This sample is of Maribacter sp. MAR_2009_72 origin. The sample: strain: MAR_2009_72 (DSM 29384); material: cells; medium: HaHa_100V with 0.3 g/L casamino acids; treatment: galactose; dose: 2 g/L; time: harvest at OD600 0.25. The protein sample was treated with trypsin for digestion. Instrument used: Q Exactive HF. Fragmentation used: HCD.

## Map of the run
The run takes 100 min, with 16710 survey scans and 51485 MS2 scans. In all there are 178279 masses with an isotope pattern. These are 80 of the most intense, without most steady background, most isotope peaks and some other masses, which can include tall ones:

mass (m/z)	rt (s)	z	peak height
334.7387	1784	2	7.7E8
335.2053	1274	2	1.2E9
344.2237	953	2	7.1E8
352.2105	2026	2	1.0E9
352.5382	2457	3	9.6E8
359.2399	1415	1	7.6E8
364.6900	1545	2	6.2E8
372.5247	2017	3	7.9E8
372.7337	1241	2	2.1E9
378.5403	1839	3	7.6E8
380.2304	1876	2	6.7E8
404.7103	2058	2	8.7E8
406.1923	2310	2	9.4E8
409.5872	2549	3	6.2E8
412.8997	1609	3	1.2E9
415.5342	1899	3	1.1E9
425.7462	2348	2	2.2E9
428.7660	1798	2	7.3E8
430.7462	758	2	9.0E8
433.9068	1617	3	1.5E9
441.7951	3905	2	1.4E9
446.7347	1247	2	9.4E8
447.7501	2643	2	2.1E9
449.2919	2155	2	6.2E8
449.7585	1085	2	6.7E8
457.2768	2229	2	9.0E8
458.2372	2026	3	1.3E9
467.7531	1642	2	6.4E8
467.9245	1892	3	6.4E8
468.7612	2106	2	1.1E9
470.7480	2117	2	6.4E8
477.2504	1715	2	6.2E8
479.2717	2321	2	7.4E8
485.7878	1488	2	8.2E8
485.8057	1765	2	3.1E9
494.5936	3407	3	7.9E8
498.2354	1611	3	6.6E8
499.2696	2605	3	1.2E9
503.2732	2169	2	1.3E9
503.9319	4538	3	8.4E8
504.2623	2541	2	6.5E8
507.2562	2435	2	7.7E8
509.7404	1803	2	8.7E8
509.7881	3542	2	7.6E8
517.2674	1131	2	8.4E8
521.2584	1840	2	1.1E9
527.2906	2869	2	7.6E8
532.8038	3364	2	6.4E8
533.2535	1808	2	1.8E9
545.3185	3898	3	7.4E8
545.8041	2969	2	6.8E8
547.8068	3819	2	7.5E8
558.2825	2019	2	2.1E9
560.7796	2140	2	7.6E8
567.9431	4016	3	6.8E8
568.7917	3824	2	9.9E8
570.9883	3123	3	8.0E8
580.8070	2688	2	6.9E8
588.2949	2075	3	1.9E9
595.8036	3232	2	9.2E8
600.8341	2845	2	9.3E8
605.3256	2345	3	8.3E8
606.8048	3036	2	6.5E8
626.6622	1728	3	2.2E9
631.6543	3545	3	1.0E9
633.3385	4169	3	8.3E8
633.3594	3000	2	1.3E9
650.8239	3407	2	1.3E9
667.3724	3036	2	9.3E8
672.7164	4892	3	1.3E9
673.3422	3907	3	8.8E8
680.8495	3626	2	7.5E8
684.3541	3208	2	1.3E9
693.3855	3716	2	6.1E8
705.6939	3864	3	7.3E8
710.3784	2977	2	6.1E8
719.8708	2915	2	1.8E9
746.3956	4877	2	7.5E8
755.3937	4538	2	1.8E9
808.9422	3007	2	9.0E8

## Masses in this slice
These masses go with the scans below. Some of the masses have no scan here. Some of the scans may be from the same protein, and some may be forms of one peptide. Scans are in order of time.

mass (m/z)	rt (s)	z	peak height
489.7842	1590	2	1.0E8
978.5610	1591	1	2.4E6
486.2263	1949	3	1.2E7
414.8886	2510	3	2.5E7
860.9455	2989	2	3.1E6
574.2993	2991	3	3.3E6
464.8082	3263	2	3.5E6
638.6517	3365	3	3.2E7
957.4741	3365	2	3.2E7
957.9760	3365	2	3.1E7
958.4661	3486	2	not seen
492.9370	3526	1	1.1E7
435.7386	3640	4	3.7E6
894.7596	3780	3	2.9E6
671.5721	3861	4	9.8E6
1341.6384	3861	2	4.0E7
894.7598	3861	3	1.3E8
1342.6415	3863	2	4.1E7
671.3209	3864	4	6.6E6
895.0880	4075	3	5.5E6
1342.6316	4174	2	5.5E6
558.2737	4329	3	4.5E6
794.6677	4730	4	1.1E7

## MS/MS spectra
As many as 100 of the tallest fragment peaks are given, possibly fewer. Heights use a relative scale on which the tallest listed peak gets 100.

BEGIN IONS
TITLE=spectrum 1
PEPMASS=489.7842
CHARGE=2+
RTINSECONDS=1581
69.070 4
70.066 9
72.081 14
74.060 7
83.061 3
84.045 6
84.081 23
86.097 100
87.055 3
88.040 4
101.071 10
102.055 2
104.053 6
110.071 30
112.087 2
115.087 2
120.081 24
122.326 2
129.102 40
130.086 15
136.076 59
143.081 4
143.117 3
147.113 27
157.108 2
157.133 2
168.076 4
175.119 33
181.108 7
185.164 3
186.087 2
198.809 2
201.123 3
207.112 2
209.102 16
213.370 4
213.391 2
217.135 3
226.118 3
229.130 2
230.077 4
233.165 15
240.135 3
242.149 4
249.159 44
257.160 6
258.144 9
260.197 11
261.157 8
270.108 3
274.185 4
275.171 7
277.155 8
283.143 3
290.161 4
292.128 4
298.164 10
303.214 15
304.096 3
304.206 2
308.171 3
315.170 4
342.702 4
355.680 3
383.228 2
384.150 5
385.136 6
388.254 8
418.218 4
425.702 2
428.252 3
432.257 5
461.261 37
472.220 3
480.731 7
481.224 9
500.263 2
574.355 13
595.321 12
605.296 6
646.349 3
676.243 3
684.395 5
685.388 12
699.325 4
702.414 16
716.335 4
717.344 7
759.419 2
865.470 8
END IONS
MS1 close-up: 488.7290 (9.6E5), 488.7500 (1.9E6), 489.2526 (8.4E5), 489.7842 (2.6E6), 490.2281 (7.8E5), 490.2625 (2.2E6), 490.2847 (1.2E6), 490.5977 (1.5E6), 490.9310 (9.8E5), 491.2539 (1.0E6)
Rank 1: IYQSVIQK
Match confidence: near certain, 99%
Runners-up: nothing close
Peak annotations: 72.08 imm. V | 84.05 imm. Q-NH3 | 84.08 imm. K-NH3 | 86.10 imm. L/I | 101.07 imm. Q | 129.10 y(1)-H2O | 130.09 y(1)-NH3 | 136.08 imm. Y | 147.11 y(1) | 242.15 int IQ | 249.16 a(2) | 257.16 y(2)-H2O | 258.14 y(2)-NH3 | 275.17 y(2) | 277.16 b(2) | 292.13 int YQ | 342.70 y(6)-H2O^2 | 388.25 y(3) | 428.25 int QSVI | 574.36 y(5) | 685.39 y(6)-NH3 | 702.41 y(6) | 865.47 y(7)

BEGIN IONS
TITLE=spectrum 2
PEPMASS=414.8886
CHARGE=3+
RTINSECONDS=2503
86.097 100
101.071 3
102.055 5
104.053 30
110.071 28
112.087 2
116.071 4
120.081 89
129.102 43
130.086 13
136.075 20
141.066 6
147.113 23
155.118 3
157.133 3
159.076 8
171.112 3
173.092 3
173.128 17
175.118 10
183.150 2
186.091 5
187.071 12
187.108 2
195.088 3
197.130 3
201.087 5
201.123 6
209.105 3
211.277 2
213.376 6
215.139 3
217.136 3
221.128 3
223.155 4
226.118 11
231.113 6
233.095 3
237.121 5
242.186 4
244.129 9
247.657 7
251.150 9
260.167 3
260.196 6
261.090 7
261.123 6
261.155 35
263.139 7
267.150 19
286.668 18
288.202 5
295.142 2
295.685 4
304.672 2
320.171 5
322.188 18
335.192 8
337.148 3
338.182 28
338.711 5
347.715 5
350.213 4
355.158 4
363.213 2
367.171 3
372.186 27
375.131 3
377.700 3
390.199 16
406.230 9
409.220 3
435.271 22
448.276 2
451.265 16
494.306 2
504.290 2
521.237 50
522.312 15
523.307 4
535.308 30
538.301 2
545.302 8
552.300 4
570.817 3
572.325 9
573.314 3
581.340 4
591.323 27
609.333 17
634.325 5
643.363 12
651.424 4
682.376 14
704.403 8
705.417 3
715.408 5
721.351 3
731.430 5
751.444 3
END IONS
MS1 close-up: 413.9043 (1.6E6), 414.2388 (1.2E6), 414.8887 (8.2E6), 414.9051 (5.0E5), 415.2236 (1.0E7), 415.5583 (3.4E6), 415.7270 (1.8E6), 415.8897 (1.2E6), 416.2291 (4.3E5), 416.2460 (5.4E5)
Rank 1: SLHLASLMENK
Match confidence: near certain, 99%
Runners-up: nothing close
Peak annotations: 86.10 imm. L/I | 102.06 imm. E | 104.05 imm. M | 110.07 imm. H | 129.10 y(1)-H2O | 130.09 y(1)-NH3 | 141.07 int AS-H2O | 147.11 y(1) | 159.08 int AS | 173.13 a(2) | 201.12 b(2) | 223.16 int LH-CO | 233.10 int ME-CO | 244.13 y(2)-NH3 | 251.15 int LH | 261.09 int ME | 261.12 y(4)^2 | 261.16 y(2) | 320.17 b(3)-H2O | 322.19 int HLA | 338.18 b(3) | 372.19 y(3)-H2O | 375.13 int MEN | 390.20 y(3) | 409.22 int HLAS | 435.27 int LHLA | 451.27 b(4) | 504.29 b(5)-H2O | 521.24 y(4) | 581.34 a(6) | 591.32 b(6)-H2O | 609.33 b(6) | 634.33 y(5) | 704.40 b(7)-H2O | 721.35 y(6)
Further peaks fit a co-eluting peptide: FFSISTK (2+), giving 295.14 b(2) | 335.19 y(3) | 448.28 y(4) | 535.31 y(5) | 682.38 y(6)

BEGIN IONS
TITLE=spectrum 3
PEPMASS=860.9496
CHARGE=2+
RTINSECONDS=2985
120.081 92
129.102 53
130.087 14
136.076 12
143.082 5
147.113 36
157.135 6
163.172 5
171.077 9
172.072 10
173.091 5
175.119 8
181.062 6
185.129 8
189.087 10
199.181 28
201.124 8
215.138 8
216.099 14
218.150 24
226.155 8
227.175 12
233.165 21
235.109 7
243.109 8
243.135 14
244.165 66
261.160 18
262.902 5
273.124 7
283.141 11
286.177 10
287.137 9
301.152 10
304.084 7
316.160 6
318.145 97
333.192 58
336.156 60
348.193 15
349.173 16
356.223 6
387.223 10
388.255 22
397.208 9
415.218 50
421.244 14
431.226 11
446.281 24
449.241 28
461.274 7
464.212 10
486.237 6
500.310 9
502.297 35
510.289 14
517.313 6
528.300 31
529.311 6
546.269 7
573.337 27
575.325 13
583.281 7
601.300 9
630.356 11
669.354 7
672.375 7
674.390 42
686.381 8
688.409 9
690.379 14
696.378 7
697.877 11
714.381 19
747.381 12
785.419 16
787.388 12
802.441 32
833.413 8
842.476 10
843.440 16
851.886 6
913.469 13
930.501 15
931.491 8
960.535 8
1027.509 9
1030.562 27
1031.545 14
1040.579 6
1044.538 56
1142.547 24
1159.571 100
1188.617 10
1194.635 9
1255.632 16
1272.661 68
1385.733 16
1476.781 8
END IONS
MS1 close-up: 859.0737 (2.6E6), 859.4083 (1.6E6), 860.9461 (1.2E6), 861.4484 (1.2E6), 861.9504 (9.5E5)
Rank 1: TSFLLDNQQTANGLAK
Match confidence: near certain, 99%
Runners-up: nothing close
Peak annotations: 120.08 imm. F | 129.10 y(1)-H2O | 130.09 y(1)-NH3 | 147.11 y(1) | 157.14 int LA-CO | 171.08 b(2)-H2O | 172.07 int NG | 173.09 int TA | 185.13 int LA | 189.09 b(2) | 199.18 int LL-CO | 201.12 y(2)-NH3 | 218.15 y(2) | 227.18 int LL | 233.17 int FL-CO | 235.11 int SF | 243.11 int NQ | 261.16 int FL | 283.14 int QTA-H2O | 287.14 int TAN | 301.15 int QTA | 318.15 b(3)-H2O | 336.16 b(3) | 348.19 int SFL | 388.26 y(4) | 421.24 a(4) | 431.23 b(4)-H2O | 449.24 b(4) | 461.27 int SFLL | 502.30 y(5) | 573.34 y(6) | 674.39 y(7) | 785.42 y(8)-NH3 | 802.44 y(8) | 913.47 y(9)-NH3 | 930.50 y(9) | 1027.51 y(10)-NH3 | 1044.54 y(10) | 1142.55 y(11)-NH3 | 1159.57 y(11) | 1255.63 y(12)-NH3 | 1272.66 y(12) | 1385.73 y(13)

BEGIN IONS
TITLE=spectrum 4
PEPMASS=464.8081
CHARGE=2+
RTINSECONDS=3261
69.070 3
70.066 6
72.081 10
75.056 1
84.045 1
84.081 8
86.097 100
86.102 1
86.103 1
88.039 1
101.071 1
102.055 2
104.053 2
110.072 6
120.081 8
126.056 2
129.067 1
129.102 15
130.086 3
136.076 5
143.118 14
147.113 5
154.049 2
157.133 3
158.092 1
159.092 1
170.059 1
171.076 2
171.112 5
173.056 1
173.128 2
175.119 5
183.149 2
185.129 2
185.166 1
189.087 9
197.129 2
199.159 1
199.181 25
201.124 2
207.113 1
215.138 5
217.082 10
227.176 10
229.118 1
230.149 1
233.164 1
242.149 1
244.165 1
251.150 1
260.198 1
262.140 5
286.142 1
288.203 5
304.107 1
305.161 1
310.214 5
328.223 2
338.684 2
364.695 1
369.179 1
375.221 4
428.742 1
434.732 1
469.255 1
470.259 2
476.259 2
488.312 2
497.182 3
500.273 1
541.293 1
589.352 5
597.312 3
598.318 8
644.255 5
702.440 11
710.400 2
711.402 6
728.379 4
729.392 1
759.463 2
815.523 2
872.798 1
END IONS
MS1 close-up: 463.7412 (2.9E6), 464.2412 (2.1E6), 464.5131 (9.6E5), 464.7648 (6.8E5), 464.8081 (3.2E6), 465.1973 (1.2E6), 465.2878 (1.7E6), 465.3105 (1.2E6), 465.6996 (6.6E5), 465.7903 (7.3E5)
Rank 1: ILLTIIDK
Match confidence: near certain, 99%
Runners-up: nothing close
Peak annotations: 84.08 imm. K-NH3 | 86.10 imm. L/I | 88.04 imm. D | 129.10 y(1)-H2O | 130.09 y(1)-NH3 | 147.11 y(1) | 197.13 int LT-H2O | 199.18 a(2) | 201.12 int ID-CO | 215.14 int LT | 227.18 b(2) | 229.12 int ID | 262.14 y(2) | 310.21 int LLT-H2O | 328.22 int LLT | 375.22 y(3) | 488.31 y(4) | 589.35 y(5) | 702.44 y(6) | 815.52 y(7)

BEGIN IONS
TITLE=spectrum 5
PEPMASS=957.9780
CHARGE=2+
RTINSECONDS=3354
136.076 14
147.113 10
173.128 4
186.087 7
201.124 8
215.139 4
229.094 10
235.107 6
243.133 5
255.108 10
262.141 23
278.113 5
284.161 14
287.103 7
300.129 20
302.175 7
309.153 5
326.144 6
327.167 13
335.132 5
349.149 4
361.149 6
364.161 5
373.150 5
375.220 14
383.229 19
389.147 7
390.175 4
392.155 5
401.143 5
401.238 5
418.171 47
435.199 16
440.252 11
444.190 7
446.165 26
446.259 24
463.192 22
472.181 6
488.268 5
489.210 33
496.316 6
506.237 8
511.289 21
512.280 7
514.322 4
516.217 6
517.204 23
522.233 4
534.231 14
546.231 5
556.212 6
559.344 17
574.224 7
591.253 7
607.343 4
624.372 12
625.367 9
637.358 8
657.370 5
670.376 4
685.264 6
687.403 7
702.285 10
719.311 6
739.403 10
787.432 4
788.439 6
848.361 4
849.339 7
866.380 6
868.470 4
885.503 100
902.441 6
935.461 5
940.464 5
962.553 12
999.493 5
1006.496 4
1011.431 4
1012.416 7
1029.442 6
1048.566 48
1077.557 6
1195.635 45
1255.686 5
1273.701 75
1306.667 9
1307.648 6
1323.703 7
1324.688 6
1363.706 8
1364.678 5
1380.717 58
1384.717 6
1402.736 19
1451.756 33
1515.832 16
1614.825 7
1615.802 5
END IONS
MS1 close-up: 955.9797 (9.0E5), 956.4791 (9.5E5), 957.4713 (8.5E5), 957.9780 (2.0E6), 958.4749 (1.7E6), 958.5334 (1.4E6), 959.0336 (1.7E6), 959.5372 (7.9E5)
Rank 1: AGGNYAGQFYPTQLAIDK as its M+1 isotope
Match confidence: near certain, 99%
Runners-up: nothing close
Peak annotations: 136.08 imm. Y | 147.11 y(1) | 186.09 b(3) | 229.09 int GGN | 235.11 int YA | 262.14 y(2) | 278.11 int NY | 300.13 b(4) | 309.15 int PTQ-H2O | 327.17 int PTQ | 335.13 int GNY | 349.15 int NYA | 375.22 y(3) | 392.16 int GGNY | 435.20 a(5) | 440.25 int PTQL | 446.17 b(5)-NH3 | 446.26 y(4) | 463.19 b(5) | 506.24 a(6) | 511.29 int PTQLA | 516.22 b(6)-H2O | 517.20 b(6)-NH3 | 534.23 b(6) | 559.34 y(5) | 574.22 b(7)-NH3 | 591.25 b(7) | 624.37 int PTQLAI | 670.38 y(6)-NH3 | 687.40 y(6) | 702.29 b(8)-NH3 | 719.31 b(8) | 848.36 b(9)-H2O | 866.38 b(9) | 868.47 y(8)-NH3 | 885.50 y(8) | 1011.43 b(10)-H2O | 1012.42 b(10)-NH3 | 1029.44 b(10) | 1048.57 y(9) | 1195.64 y(10) | 1306.67 y(11)-NH3 | 1323.70 y(11) | 1380.72 y(12) | 1451.76 y(13) | 1614.83 y(14)

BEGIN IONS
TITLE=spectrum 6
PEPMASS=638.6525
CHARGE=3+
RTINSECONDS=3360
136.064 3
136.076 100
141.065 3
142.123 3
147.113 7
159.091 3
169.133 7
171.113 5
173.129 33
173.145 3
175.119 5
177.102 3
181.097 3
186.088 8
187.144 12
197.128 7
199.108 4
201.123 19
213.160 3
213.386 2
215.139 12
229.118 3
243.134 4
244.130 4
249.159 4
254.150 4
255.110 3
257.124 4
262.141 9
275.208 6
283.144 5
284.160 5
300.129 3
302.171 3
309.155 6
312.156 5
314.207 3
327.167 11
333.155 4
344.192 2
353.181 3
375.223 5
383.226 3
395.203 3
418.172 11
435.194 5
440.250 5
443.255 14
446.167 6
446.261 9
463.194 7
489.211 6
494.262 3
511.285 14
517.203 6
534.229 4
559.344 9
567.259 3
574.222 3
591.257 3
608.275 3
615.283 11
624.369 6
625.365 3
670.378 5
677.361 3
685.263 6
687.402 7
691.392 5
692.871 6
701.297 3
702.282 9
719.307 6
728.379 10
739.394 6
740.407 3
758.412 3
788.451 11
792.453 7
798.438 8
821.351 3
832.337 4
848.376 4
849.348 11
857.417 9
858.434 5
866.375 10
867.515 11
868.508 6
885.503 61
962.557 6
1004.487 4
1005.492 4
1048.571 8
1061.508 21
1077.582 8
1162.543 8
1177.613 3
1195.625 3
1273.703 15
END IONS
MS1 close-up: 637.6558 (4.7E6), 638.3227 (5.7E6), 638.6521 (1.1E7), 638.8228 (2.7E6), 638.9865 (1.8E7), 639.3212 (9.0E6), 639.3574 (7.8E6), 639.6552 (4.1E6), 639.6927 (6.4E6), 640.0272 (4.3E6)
Rank 1: AGGNYAGQFYPTQLAIDK
Match confidence: near certain, 99%
Runners-up: nothing close
Peak annotations: 136.08 imm. Y | 147.11 y(1) | 171.11 int PT-CO | 181.10 int PT-H2O | 186.09 b(3) | 199.11 int PT | 201.12 int ID-CO | 229.12 int ID | 244.13 y(2)-H2O | 257.12 int AGQ | 262.14 y(2) | 300.13 b(4) | 309.16 int PTQ-H2O | 327.17 int PTQ | 333.16 int GQF | 375.22 y(3) | 440.25 int PTQL | 443.26 y(8)^2 | 446.17 b(5)-NH3 | 446.26 y(4) | 463.19 b(5) | 511.29 int PTQLA | 517.20 b(6)-NH3 | 534.23 b(6) | 559.34 y(5) | 574.22 b(7)-NH3 | 591.26 b(7) | 624.37 int PTQLAI | 670.38 y(6)-NH3 | 687.40 y(6) | 701.30 b(8)-H2O | 702.28 b(8)-NH3 | 719.31 b(8) | 788.45 y(7) | 848.38 b(9)-H2O | 849.35 b(9)-NH3 | 866.38 b(9) | 885.50 y(8) | 1048.57 y(9) | 1177.61 y(10)-H2O | 1195.63 y(10)
Further peaks fit a co-eluting peptide: ITGFELGYGYR (2+), giving 175.12 y(1) | 215.14 b(2) | 395.20 y(3) | 857.42 y(7) | 1004.49 y(8) | 1061.51 y(9)

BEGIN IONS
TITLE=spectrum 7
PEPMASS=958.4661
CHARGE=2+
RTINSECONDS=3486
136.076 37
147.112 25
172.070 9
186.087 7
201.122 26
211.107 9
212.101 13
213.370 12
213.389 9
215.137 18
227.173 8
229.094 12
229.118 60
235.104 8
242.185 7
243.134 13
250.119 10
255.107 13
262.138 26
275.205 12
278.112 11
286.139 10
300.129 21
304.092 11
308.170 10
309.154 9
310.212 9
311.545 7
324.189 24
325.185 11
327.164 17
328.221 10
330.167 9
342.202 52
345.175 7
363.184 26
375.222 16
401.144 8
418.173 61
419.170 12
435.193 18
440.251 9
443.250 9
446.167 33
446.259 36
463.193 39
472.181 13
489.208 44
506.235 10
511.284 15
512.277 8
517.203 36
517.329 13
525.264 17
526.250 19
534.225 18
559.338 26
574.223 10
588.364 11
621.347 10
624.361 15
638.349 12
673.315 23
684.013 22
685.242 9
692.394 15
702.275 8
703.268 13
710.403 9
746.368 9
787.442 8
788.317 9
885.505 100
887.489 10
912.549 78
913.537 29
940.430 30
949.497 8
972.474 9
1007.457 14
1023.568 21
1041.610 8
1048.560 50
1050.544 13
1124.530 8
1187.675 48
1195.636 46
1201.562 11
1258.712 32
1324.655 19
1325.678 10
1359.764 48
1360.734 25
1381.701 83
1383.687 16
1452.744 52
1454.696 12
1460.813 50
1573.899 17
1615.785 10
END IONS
Rank 1: AGGNYAGQ[+0.9840]FYPTQLAIDK as its M+1 isotope
Match confidence: very likely, 90%
Runners-up: nothing close
Peak annotations: 136.08 imm. Y | 147.11 y(1) | 186.09 b(3) | 229.09 int GGN | 262.14 y(2) | 300.13 b(4) | 309.15 int PTQ-H2O | 327.16 int PTQ | 375.22 y(3) | 440.25 int PTQL | 446.17 b(5)-NH3 | 446.26 y(4) | 463.19 b(5) | 506.24 a(6) | 511.28 int PTQLA | 517.20 b(6)-NH3 | 534.23 b(6) | 559.34 y(5) | 574.22 b(7)-NH3 | 702.28 b(8)-H2O | 703.27 b(8)-NH3 | 885.51 y(8) | 1048.56 y(9) | 1195.64 y(10) | 1324.66 y(11) | 1381.70 y(12) | 1452.74 y(13) | 1615.79 y(14)

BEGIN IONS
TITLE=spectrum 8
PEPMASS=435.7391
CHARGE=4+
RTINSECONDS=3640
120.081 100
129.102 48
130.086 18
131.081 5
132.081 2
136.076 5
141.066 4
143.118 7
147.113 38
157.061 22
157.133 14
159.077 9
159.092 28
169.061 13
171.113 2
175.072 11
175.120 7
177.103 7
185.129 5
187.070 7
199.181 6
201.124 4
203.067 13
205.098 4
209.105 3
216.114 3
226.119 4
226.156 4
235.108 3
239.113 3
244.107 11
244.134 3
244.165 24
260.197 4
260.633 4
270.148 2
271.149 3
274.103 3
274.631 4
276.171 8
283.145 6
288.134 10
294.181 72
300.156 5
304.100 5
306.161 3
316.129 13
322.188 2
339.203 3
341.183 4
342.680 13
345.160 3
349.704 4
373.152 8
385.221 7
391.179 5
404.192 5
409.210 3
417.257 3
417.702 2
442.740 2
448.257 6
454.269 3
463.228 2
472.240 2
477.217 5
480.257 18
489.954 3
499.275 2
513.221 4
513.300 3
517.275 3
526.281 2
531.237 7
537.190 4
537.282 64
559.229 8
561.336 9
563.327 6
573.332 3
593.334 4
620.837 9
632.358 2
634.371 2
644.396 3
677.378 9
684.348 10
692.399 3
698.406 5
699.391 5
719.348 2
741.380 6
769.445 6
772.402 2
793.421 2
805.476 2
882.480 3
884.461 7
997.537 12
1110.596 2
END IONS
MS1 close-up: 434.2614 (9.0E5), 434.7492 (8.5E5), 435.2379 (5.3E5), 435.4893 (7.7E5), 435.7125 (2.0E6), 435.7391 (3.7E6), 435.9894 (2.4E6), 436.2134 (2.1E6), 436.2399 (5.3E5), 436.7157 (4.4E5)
Rank 1: SDALIDKLDAHLGFPK
Match confidence: near certain, 99%
Runners-up: nothing close
Peak annotations: 120.08 imm. F | 129.10 y(1)-H2O | 130.09 y(1)-NH3 | 147.11 y(1) | 175.07 a(2) | 203.07 b(2) | 216.11 y(4)-NH3^2 | 226.16 y(2)-H2O | 244.17 y(2) | 274.10 b(3) | 300.16 int DAL | 322.19 int AHL | 349.70 y(6)^2 | 385.22 y(7)^2 | 442.74 y(8)^2 | 448.26 y(4) | 472.24 int DKLD | 499.28 y(9)^2 | 513.30 y(14)^3 | 561.34 y(5) | 563.33 y(10)^2 | 620.84 y(11)^2 | 677.38 y(12)^2 | 698.41 y(6) | 769.45 y(7) | 884.46 y(8) | 997.54 y(9)

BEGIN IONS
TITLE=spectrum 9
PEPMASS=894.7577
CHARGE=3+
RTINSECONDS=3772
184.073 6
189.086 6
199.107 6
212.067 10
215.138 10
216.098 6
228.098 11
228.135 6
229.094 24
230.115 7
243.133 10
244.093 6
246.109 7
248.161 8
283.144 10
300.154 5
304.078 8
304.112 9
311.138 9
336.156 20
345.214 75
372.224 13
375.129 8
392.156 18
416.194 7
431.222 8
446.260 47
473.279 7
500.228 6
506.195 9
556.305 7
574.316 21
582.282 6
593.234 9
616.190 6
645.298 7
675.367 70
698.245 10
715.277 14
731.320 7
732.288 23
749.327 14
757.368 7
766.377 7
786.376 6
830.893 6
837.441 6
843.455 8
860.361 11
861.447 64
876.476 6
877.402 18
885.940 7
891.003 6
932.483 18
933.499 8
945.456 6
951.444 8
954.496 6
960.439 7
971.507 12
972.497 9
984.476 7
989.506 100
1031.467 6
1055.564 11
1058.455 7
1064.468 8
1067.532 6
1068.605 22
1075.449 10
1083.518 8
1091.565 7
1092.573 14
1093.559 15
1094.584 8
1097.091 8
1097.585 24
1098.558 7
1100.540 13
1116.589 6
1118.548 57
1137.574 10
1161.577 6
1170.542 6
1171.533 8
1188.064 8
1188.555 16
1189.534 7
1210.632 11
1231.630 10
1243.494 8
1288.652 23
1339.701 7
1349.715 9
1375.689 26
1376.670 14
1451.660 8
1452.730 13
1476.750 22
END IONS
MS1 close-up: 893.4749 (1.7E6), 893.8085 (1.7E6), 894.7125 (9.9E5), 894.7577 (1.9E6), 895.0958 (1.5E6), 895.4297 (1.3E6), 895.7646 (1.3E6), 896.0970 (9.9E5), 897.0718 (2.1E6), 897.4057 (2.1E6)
Rank 1: NNYNSGVGADTITSGLEGAWTQTPTK
Match confidence: near certain, 99%
Runners-up: nothing close
Peak annotations: 189.09 int TS | 199.11 int TP | 212.07 b(2)-NH3 | 215.14 int TI | 228.10 int TSG-H2O | 228.14 int VGA | 229.09 b(2) | 230.12 int TQ | 243.13 int LE | 244.09 int GAD | 246.11 int TSG | 248.16 y(2) | 300.15 int GLE | 345.21 y(3) | 375.13 b(3)-NH3 | 392.16 b(3) | 416.19 int WTQ | 431.22 y(7)^2 | 446.26 y(4) | 506.20 b(4) | 556.31 y(5)-H2O | 574.32 y(5) | 593.23 b(5) | 675.37 y(6) | 731.32 b(7)-H2O | 732.29 b(7)-NH3 | 749.33 b(7) | 860.36 b(9)-NH3 | 861.45 y(7) | 932.48 y(8) | 971.51 y(9)-H2O | 989.51 y(9) | 1075.45 b(11)-H2O | 1100.54 y(10)-H2O | 1118.55 y(10) | 1231.63 y(11) | 1288.65 y(12) | 1375.69 y(13) | 1476.75 y(14)

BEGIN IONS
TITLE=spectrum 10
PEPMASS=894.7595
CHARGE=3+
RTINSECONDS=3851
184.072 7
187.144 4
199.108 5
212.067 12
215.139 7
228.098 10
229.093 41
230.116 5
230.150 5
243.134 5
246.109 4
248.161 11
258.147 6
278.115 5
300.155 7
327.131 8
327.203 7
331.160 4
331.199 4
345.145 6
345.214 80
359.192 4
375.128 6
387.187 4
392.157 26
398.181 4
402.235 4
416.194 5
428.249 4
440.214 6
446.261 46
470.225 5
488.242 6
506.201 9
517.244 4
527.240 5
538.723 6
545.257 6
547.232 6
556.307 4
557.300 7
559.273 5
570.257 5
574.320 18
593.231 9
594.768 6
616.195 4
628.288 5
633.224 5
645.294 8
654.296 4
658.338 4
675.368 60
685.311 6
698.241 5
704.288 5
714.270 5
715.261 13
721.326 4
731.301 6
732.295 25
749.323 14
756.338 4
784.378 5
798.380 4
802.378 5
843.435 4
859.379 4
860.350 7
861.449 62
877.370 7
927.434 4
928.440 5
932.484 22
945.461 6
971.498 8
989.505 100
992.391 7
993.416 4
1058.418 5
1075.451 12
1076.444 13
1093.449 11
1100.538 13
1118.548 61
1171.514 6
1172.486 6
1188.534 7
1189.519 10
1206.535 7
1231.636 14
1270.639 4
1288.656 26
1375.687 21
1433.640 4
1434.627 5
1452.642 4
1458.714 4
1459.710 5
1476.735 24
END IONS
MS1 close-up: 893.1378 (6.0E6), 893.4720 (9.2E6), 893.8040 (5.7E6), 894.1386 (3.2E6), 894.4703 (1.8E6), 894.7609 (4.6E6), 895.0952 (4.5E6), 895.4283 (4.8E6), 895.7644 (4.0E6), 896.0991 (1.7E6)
Same precursor as scan 9. Recurring here: that scan's y(7), y(8), y(9), y(10), y(11), y(12), y(13) and y(14).
Rank 1: NNYNSGVGADTITSGLEGAWTQTPTK
Match confidence: near certain, 99%
Runners-up: nothing close
Peak annotations: 187.14 int TI-CO | 199.11 int TP | 212.07 b(2)-NH3 | 215.14 int TI | 228.10 int TSG-H2O | 229.09 b(2) | 230.12 int TQ | 230.15 y(2)-H2O | 243.13 int LE | 246.11 int TSG | 248.16 y(2) | 258.15 int SGL | 278.12 int NY | 300.16 int GLE | 327.20 y(3)-H2O | 331.16 int TQT | 345.21 y(3) | 359.19 int ITSG | 375.13 b(3)-NH3 | 387.19 int SGLE | 392.16 b(3) | 398.18 int WTQ-H2O | 416.19 int WTQ | 428.25 y(4)-H2O | 446.26 y(4) | 506.20 b(4) | 517.24 int WTQT | 556.31 y(5)-H2O | 574.32 y(5) | 593.23 b(5) | 633.22 b(6)-NH3 | 658.34 y(6)-NH3 | 675.37 y(6) | 721.33 a(7) | 732.30 b(7)-NH3 | 749.32 b(7) | 843.44 y(7)-H2O | 860.35 b(9)-NH3 | 861.45 y(7) | 932.48 y(8) | 971.50 y(9)-H2O | 989.51 y(9) | 1075.45 b(11)-H2O | 1093.45 b(11) | 1100.54 y(10)-H2O | 1118.55 y(10) | 1188.53 b(12)-H2O | 1189.52 b(12)-NH3 | 1206.54 b(12) | 1231.64 y(11) | 1270.64 y(12)-H2O | 1288.66 y(12) | 1375.69 y(13) | 1433.64 b(15)-H2O | 1434.63 b(15)-NH3 | 1458.71 y(14)-H2O | 1459.71 y(14)-NH3 | 1476.74 y(14)

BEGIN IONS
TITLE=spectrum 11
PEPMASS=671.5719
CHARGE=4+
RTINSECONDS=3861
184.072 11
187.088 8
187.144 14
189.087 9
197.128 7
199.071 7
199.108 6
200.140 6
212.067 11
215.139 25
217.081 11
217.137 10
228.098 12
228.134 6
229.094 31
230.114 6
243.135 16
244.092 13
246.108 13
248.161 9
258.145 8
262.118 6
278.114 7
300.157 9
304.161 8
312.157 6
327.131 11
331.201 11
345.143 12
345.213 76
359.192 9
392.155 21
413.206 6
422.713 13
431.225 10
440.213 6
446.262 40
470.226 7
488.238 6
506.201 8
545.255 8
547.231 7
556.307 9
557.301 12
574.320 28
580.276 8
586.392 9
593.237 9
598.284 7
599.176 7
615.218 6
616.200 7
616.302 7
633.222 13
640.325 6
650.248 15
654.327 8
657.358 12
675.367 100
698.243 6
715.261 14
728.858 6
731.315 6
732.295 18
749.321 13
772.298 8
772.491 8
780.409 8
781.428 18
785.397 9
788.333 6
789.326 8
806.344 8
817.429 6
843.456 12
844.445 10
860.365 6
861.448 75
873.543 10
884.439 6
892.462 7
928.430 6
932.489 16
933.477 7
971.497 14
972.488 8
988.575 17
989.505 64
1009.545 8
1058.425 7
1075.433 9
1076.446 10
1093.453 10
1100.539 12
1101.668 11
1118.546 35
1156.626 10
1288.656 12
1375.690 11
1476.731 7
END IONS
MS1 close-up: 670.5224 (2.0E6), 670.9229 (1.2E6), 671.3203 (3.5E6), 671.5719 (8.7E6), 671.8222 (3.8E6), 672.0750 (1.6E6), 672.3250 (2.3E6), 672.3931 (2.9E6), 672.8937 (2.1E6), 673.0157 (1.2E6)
Rank 1: NNYNSGVGADTITSGLEGAWTQTPTK as its M+1 isotope
Match confidence: near certain, 99%
Runners-up: nothing close
Peak annotations: 187.14 int TI-CO | 189.09 int TS | 197.13 int TI-H2O | 199.07 int DT-H2O | 199.11 int TP | 212.07 b(2)-NH3 | 215.14 int TI | 217.08 int DT | 228.10 int TSG-H2O | 228.13 int VGA | 229.09 b(2) | 230.11 int TQ | 243.14 int LE | 244.09 int GAD | 246.11 int TSG | 248.16 y(2) | 258.15 int SGL | 278.11 int NY | 300.16 int GLE | 345.14 int GADT | 345.21 y(3) | 359.19 int ITSG | 392.16 b(3) | 422.71 y(7)-NH3^2 | 431.23 y(7)^2 | 446.26 y(4) | 506.20 b(4) | 556.31 y(5)-H2O | 557.30 y(5)-NH3 | 574.32 y(5) | 593.24 b(5) | 633.22 b(6)-NH3 | 650.25 b(6) | 657.36 y(6)-H2O | 675.37 y(6) | 731.32 b(7)-H2O | 732.30 b(7)-NH3 | 749.32 b(7) | 788.33 b(8)-H2O | 789.33 b(8)-NH3 | 806.34 b(8) | 860.37 b(9)-NH3 | 861.45 y(7) | 932.49 y(8) | 971.50 y(9)-H2O | 972.49 y(9)-NH3 | 989.51 y(9) | 1075.43 b(11)-H2O | 1076.45 b(11)-H2O iso1 | 1093.45 b(11) | 1100.54 y(10)-H2O | 1118.55 y(10) | 1288.66 y(12) | 1375.69 y(13) | 1476.73 y(14)

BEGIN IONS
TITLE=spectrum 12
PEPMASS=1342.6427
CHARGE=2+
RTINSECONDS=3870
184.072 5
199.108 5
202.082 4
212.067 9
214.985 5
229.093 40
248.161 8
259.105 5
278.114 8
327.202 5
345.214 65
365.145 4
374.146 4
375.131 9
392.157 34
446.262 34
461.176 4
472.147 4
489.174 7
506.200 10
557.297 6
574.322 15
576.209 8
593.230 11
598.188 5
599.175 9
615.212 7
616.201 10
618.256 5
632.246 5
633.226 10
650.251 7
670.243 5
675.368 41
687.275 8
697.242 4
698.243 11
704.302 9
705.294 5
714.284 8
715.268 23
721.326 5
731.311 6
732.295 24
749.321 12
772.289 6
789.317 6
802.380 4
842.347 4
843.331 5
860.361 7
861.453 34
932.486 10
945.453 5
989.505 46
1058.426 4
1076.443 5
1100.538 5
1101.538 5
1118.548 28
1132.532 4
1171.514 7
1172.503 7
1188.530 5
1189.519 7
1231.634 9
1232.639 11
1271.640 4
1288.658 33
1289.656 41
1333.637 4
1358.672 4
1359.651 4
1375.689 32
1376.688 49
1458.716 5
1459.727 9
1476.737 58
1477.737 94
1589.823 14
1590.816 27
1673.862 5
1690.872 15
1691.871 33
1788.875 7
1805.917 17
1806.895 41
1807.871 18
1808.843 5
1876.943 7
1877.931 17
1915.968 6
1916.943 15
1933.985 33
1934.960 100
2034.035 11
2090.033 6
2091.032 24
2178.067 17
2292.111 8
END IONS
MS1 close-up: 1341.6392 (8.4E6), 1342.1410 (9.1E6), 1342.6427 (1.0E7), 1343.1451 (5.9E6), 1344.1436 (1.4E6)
Rank 1: NNYNSGVGADTITSGLEGAWTQTPTK as its M+2 isotope
Match confidence: near certain, 99%
Runners-up: nothing close
Peak annotations: 184.07 int NS-H2O | 199.11 int TP | 202.08 int NS | 212.07 b(2)-NH3 | 229.09 b(2) | 248.16 y(2) | 259.11 int NSG | 278.11 int NY | 327.20 y(3)-H2O | 345.21 y(3) | 365.15 int YNS | 374.15 b(3)-H2O | 375.13 b(3)-NH3 | 392.16 b(3) | 446.26 y(4) | 489.17 b(4)-NH3 | 506.20 b(4) | 557.30 y(5)-NH3 | 574.32 y(5) | 576.21 b(5)-NH3 | 593.23 b(5) | 632.25 b(6)-H2O | 633.23 b(6)-NH3 | 650.25 b(6) | 675.37 y(6) | 721.33 a(7) | 731.31 b(7)-H2O | 732.30 b(7)-NH3 | 749.32 b(7) | 789.32 b(8)-NH3 | 860.36 b(9)-NH3 | 861.45 y(7) | 932.49 y(8) | 989.51 y(9) | 1100.54 y(10)-H2O | 1101.54 y(10)-H2O iso1 | 1118.55 y(10) | 1188.53 b(12)-H2O | 1189.52 b(12)-NH3 | 1231.63 y(11) | 1232.64 y(11) iso1 | 1288.66 y(12) | 1289.66 y(12) iso1 | 1358.67 y(13)-NH3 | 1375.69 y(13) | 1376.69 y(13) iso1 | 1458.72 y(14)-H2O | 1459.73 y(14)-H2O iso1 | 1476.74 y(14) | 1477.74 y(14) iso1 | 1589.82 y(15) | 1590.82 y(15) iso1 | 1690.87 y(16) | 1691.87 y(16) iso1 | 1788.88 y(17)-NH3 | 1876.94 y(18) | 1877.93 y(18) iso1 | 1916.94 y(19)-NH3 | 2090.03 y(21) | 2091.03 y(21) iso1

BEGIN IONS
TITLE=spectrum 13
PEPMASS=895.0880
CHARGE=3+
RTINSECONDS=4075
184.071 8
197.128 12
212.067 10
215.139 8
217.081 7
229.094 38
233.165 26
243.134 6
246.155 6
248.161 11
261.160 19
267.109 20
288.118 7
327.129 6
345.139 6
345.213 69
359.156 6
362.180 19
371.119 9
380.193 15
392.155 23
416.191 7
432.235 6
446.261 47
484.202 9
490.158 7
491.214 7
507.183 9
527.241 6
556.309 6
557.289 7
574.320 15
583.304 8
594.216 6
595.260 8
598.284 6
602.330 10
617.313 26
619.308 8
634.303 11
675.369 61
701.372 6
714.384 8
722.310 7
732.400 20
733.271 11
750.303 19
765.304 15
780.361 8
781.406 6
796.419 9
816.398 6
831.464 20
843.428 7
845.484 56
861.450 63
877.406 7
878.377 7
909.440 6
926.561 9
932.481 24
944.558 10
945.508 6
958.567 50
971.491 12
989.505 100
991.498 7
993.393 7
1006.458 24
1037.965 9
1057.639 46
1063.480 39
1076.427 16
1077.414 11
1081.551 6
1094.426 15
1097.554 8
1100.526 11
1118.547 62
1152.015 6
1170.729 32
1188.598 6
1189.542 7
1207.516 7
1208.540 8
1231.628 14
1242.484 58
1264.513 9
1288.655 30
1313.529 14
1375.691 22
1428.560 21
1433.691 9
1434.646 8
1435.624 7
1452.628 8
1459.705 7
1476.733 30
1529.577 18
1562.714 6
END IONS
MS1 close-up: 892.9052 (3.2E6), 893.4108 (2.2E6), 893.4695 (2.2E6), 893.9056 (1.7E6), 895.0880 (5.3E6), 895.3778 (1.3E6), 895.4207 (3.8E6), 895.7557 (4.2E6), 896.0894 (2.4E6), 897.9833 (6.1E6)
Relative to scan 10, the neutral mass is about 0.99 Da heavier. Shared peaks include scan 10's y(7), y(8), y(9), y(10), y(11), y(12), y(13) and y(14). Moved by the same mass: that scan's b(4) to 507.18, b(5) to 594.22, b(7) to 750.30, b(11) to 1094.43, b(12) to 1207.52.
Rank 1: NNYN[+0.9840]SGVGADTITSGLEGAWTQTPTK
Match confidence: near certain, 99%
Runners-up: nothing close
Peak annotations: 197.13 int TI-H2O | 212.07 b(2)-NH3 | 215.14 int TI | 217.08 int DT | 229.09 b(2) | 243.13 int LE | 248.16 y(2) | 288.12 int ADT | 345.14 int GADT | 345.21 y(3) | 359.16 int N[+0.9840]SGV | 392.16 b(3) | 416.19 int WTQ | 446.26 y(4) | 490.16 b(4)-NH3 | 507.18 b(4) | 556.31 y(5)-H2O | 557.29 y(5)-NH3 | 574.32 y(5) | 594.22 b(5) | 675.37 y(6) | 722.31 a(7) | 733.27 b(7)-NH3 | 750.30 b(7) | 843.43 y(7)-H2O | 861.45 y(7) | 878.38 b(9) | 932.48 y(8) | 971.49 y(9)-H2O | 989.51 y(9) | 993.39 b(10) | 1076.43 b(11)-H2O | 1077.41 b(11)-NH3 | 1094.43 b(11) | 1100.53 y(10)-H2O | 1118.55 y(10) | 1207.52 b(12) | 1231.63 y(11) | 1288.66 y(12) | 1375.69 y(13) | 1452.63 b(15) | 1459.71 y(14)-NH3 | 1476.73 y(14)

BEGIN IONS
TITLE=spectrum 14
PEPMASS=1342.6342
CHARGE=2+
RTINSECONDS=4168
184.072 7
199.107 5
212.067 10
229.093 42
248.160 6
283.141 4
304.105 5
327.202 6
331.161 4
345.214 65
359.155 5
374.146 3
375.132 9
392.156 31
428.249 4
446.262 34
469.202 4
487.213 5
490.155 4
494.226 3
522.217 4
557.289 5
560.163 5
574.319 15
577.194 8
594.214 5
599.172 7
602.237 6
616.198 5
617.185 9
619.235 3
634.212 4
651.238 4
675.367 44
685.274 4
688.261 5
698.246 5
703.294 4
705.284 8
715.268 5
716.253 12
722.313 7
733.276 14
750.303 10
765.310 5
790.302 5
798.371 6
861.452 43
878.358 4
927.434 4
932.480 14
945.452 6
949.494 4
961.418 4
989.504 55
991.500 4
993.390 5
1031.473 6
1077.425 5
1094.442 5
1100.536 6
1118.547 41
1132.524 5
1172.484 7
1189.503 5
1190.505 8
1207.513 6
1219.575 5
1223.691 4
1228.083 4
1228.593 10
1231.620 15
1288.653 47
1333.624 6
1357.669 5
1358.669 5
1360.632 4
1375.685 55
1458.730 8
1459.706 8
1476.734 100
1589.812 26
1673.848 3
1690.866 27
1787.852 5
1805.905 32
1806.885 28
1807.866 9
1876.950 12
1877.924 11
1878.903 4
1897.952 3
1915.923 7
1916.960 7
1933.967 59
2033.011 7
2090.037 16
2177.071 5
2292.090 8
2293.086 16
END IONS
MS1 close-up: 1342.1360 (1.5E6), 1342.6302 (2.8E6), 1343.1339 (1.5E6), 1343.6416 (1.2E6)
Rank 1: NNYN[+0.9840]SGVGADTITSGLEGAWTQTPTK as its M+1 isotope
Match confidence: very likely, 90%
Runners-up: nothing close
Peak annotations: 199.11 int TP | 212.07 b(2)-NH3 | 229.09 b(2) | 248.16 y(2) | 327.20 y(3)-H2O | 331.16 int TQT | 345.21 y(3) | 359.16 int N[+0.9840]SGV | 374.15 b(3)-H2O | 375.13 b(3)-NH3 | 392.16 b(3) | 428.25 y(4)-H2O | 446.26 y(4) | 490.16 b(4)-NH3 | 557.29 y(5)-NH3 | 574.32 y(5) | 577.19 b(5)-NH3 | 594.21 b(5) | 634.21 b(6)-NH3 | 651.24 b(6) | 675.37 y(6) | 722.31 a(7) | 733.28 b(7)-NH3 | 750.30 b(7) | 790.30 b(8)-NH3 | 861.45 y(7) | 878.36 b(9) | 932.48 y(8) | 989.50 y(9) | 993.39 b(10) | 1094.44 b(11) | 1100.54 y(10)-H2O | 1118.55 y(10) | 1189.50 b(12)-H2O | 1190.51 b(12)-NH3 | 1207.51 b(12) | 1219.58 y(24)-NH3^2 | 1228.08 y(24)^2 | 1228.59 y(24)^2 iso1 | 1231.62 y(11) | 1288.65 y(12) | 1333.62 prec-NH3^2 | 1357.67 y(13)-H2O | 1358.67 y(13)-NH3 | 1375.69 y(13) | 1458.73 y(14)-H2O | 1459.71 y(14)-NH3 | 1476.73 y(14) | 1589.81 y(15) | 1673.85 y(16)-NH3 | 1690.87 y(16) | 1805.91 y(17) | 1915.92 y(19)-H2O | 1933.97 y(19) | 2033.01 y(20) | 2090.04 y(21) | 2177.07 y(22) | 2292.09 y(23) | 2293.09 y(23) iso1

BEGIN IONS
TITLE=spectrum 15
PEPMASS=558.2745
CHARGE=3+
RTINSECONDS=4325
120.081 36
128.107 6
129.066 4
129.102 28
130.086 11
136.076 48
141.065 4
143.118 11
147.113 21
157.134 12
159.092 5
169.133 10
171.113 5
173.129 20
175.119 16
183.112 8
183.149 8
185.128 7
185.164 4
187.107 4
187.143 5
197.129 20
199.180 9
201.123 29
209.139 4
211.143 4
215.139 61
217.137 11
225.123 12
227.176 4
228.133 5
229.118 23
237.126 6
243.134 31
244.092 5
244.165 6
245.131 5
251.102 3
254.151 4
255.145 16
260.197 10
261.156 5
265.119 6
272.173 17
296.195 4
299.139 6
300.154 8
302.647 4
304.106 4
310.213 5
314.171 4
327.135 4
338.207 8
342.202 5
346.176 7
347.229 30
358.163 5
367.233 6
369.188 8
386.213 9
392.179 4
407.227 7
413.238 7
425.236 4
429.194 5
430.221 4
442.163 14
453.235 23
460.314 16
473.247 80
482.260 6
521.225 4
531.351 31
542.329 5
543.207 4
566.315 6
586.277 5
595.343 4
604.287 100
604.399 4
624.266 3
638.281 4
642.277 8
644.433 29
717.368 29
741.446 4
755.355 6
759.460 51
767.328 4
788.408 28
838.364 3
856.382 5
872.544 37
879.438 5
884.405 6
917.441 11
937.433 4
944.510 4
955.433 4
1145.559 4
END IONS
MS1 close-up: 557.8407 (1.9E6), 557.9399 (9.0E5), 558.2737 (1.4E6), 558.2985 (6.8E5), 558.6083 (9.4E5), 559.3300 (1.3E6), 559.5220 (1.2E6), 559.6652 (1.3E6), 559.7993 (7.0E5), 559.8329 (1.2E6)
Rank 1: VTYYDLEALMSNPR as its M+1 isotope
Match confidence: near certain, 99%
Runners-up: nothing close
Peak annotations: 136.08 imm. Y | 173.13 a(2) | 175.12 y(1) | 183.11 b(2)-H2O | 201.12 b(2) | 237.13 y(4)^2 | 255.15 y(2)-NH3 | 272.17 y(2) | 302.65 y(5)^2 | 314.17 int LEA | 346.18 b(3)-H2O | 358.16 int DLE | 369.19 y(3)-NH3 | 386.21 y(3) | 392.18 int YDL | 442.16 int YYD | 473.25 y(4) | 521.23 int YDLE | 543.21 int TYYD | 586.28 y(5)-H2O | 604.29 y(5) | 624.27 b(5)-H2O | 642.28 b(5) | 717.37 y(6) | 755.36 b(6) | 788.41 y(7) | 884.41 b(7) | 917.44 y(8) | 937.43 b(8)-H2O | 955.43 b(8) | 1145.56 y(10)

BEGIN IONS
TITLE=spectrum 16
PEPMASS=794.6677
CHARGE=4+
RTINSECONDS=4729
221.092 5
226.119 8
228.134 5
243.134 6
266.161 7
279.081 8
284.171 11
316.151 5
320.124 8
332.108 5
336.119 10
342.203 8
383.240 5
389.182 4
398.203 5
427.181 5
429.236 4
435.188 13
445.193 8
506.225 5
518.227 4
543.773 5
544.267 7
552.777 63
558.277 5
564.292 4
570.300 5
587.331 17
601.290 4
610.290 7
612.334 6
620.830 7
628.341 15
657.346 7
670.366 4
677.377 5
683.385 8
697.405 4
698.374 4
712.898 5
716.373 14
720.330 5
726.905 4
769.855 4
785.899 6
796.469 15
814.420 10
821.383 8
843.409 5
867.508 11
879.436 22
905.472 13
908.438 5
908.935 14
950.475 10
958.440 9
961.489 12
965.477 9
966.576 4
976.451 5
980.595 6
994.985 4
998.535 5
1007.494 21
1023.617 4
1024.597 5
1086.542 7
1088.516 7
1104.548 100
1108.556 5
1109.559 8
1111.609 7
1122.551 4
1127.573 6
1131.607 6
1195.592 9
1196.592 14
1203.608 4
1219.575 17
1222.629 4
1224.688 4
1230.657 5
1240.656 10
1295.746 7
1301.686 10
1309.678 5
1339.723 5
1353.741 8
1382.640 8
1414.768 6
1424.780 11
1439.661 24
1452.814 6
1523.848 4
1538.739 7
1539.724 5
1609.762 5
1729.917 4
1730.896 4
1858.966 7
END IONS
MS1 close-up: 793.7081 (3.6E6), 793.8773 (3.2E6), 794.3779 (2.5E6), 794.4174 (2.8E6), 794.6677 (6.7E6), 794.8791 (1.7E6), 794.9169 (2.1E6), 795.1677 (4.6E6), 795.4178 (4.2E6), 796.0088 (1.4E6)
Rank 1: VLESDLIAVRDQLLAVGYDPGAYEGFVHK as its M+1 isotope
Match confidence: near certain, 99%
Runners-up: nothing close
Peak annotations: 221.09 int GY | 226.12 int PGA | 228.13 int AVG | 243.13 int LE | 266.16 y(2)-H2O | 284.17 y(2) | 316.15 int SDL | 332.11 int ESD | 336.12 int GYD | 342.20 b(3) | 383.24 y(3) | 389.18 int PGAY | 429.24 b(4) | 435.19 int VGYD | 445.19 int LESD | 518.23 int PGAYE | 543.77 y(10)-H2O^2 | 544.27 b(5) | 552.78 y(10)^2 | 570.30 y(5)-NH3 | 587.33 y(5) | 601.29 y(11)-H2O^2 | 610.29 y(11)^2 | 657.35 b(6) | 670.37 b(12)^2 | 716.37 y(6) | 720.33 y(13)^2 | 726.91 b(13)^2 | 879.44 y(7) | 950.48 y(8) | 1007.49 y(9) | 1086.54 y(10)-H2O | 1104.55 y(10) | 1109.56 y(20)-NH3^2 | 1219.58 y(11) | 1339.72 b(12) | 1382.64 y(12) | 1439.66 y(13) | 1452.81 b(13) | 1538.74 y(14) | 1609.76 y(15)

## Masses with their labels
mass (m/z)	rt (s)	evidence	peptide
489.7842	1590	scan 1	IYQSVIQK
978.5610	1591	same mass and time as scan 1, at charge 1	IYQSVIQK
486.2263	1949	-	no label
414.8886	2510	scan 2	SLHLASLMENK
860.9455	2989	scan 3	TSFLLDNQQTANGLAK
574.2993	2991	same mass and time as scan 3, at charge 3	TSFLLDNQQTANGLAK
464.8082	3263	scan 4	ILLTIIDK
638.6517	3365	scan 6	AGGNYAGQFYPTQLAIDK
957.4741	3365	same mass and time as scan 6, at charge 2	AGGNYAGQFYPTQLAIDK
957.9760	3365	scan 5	AGGNYAGQFYPTQLAIDK as its M+1 isotope
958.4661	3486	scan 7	AGGNYAGQ[+0.9840]FYPTQLAIDK as its M+1 isotope
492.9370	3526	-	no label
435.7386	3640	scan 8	SDALIDKLDAHLGFPK
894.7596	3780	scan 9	NNYNSGVGADTITSGLEGAWTQTPTK
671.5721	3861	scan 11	NNYNSGVGADTITSGLEGAWTQTPTK as its M+1 isotope
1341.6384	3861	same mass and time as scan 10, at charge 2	NNYNSGVGADTITSGLEGAWTQTPTK
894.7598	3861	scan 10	NNYNSGVGADTITSGLEGAWTQTPTK
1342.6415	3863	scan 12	NNYNSGVGADTITSGLEGAWTQTPTK as its M+2 isotope
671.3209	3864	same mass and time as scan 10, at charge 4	NNYNSGVGADTITSGLEGAWTQTPTK
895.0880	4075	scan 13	NNYN[+0.9840]SGVGADTITSGLEGAWTQTPTK
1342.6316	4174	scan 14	NNYN[+0.9840]SGVGADTITSGLEGAWTQTPTK as its M+1 isotope
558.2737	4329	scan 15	VTYYDLEALMSNPR as its M+1 isotope
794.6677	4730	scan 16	VLESDLIAVRDQLLAVGYDPGAYEGFVHK as its M+1 isotope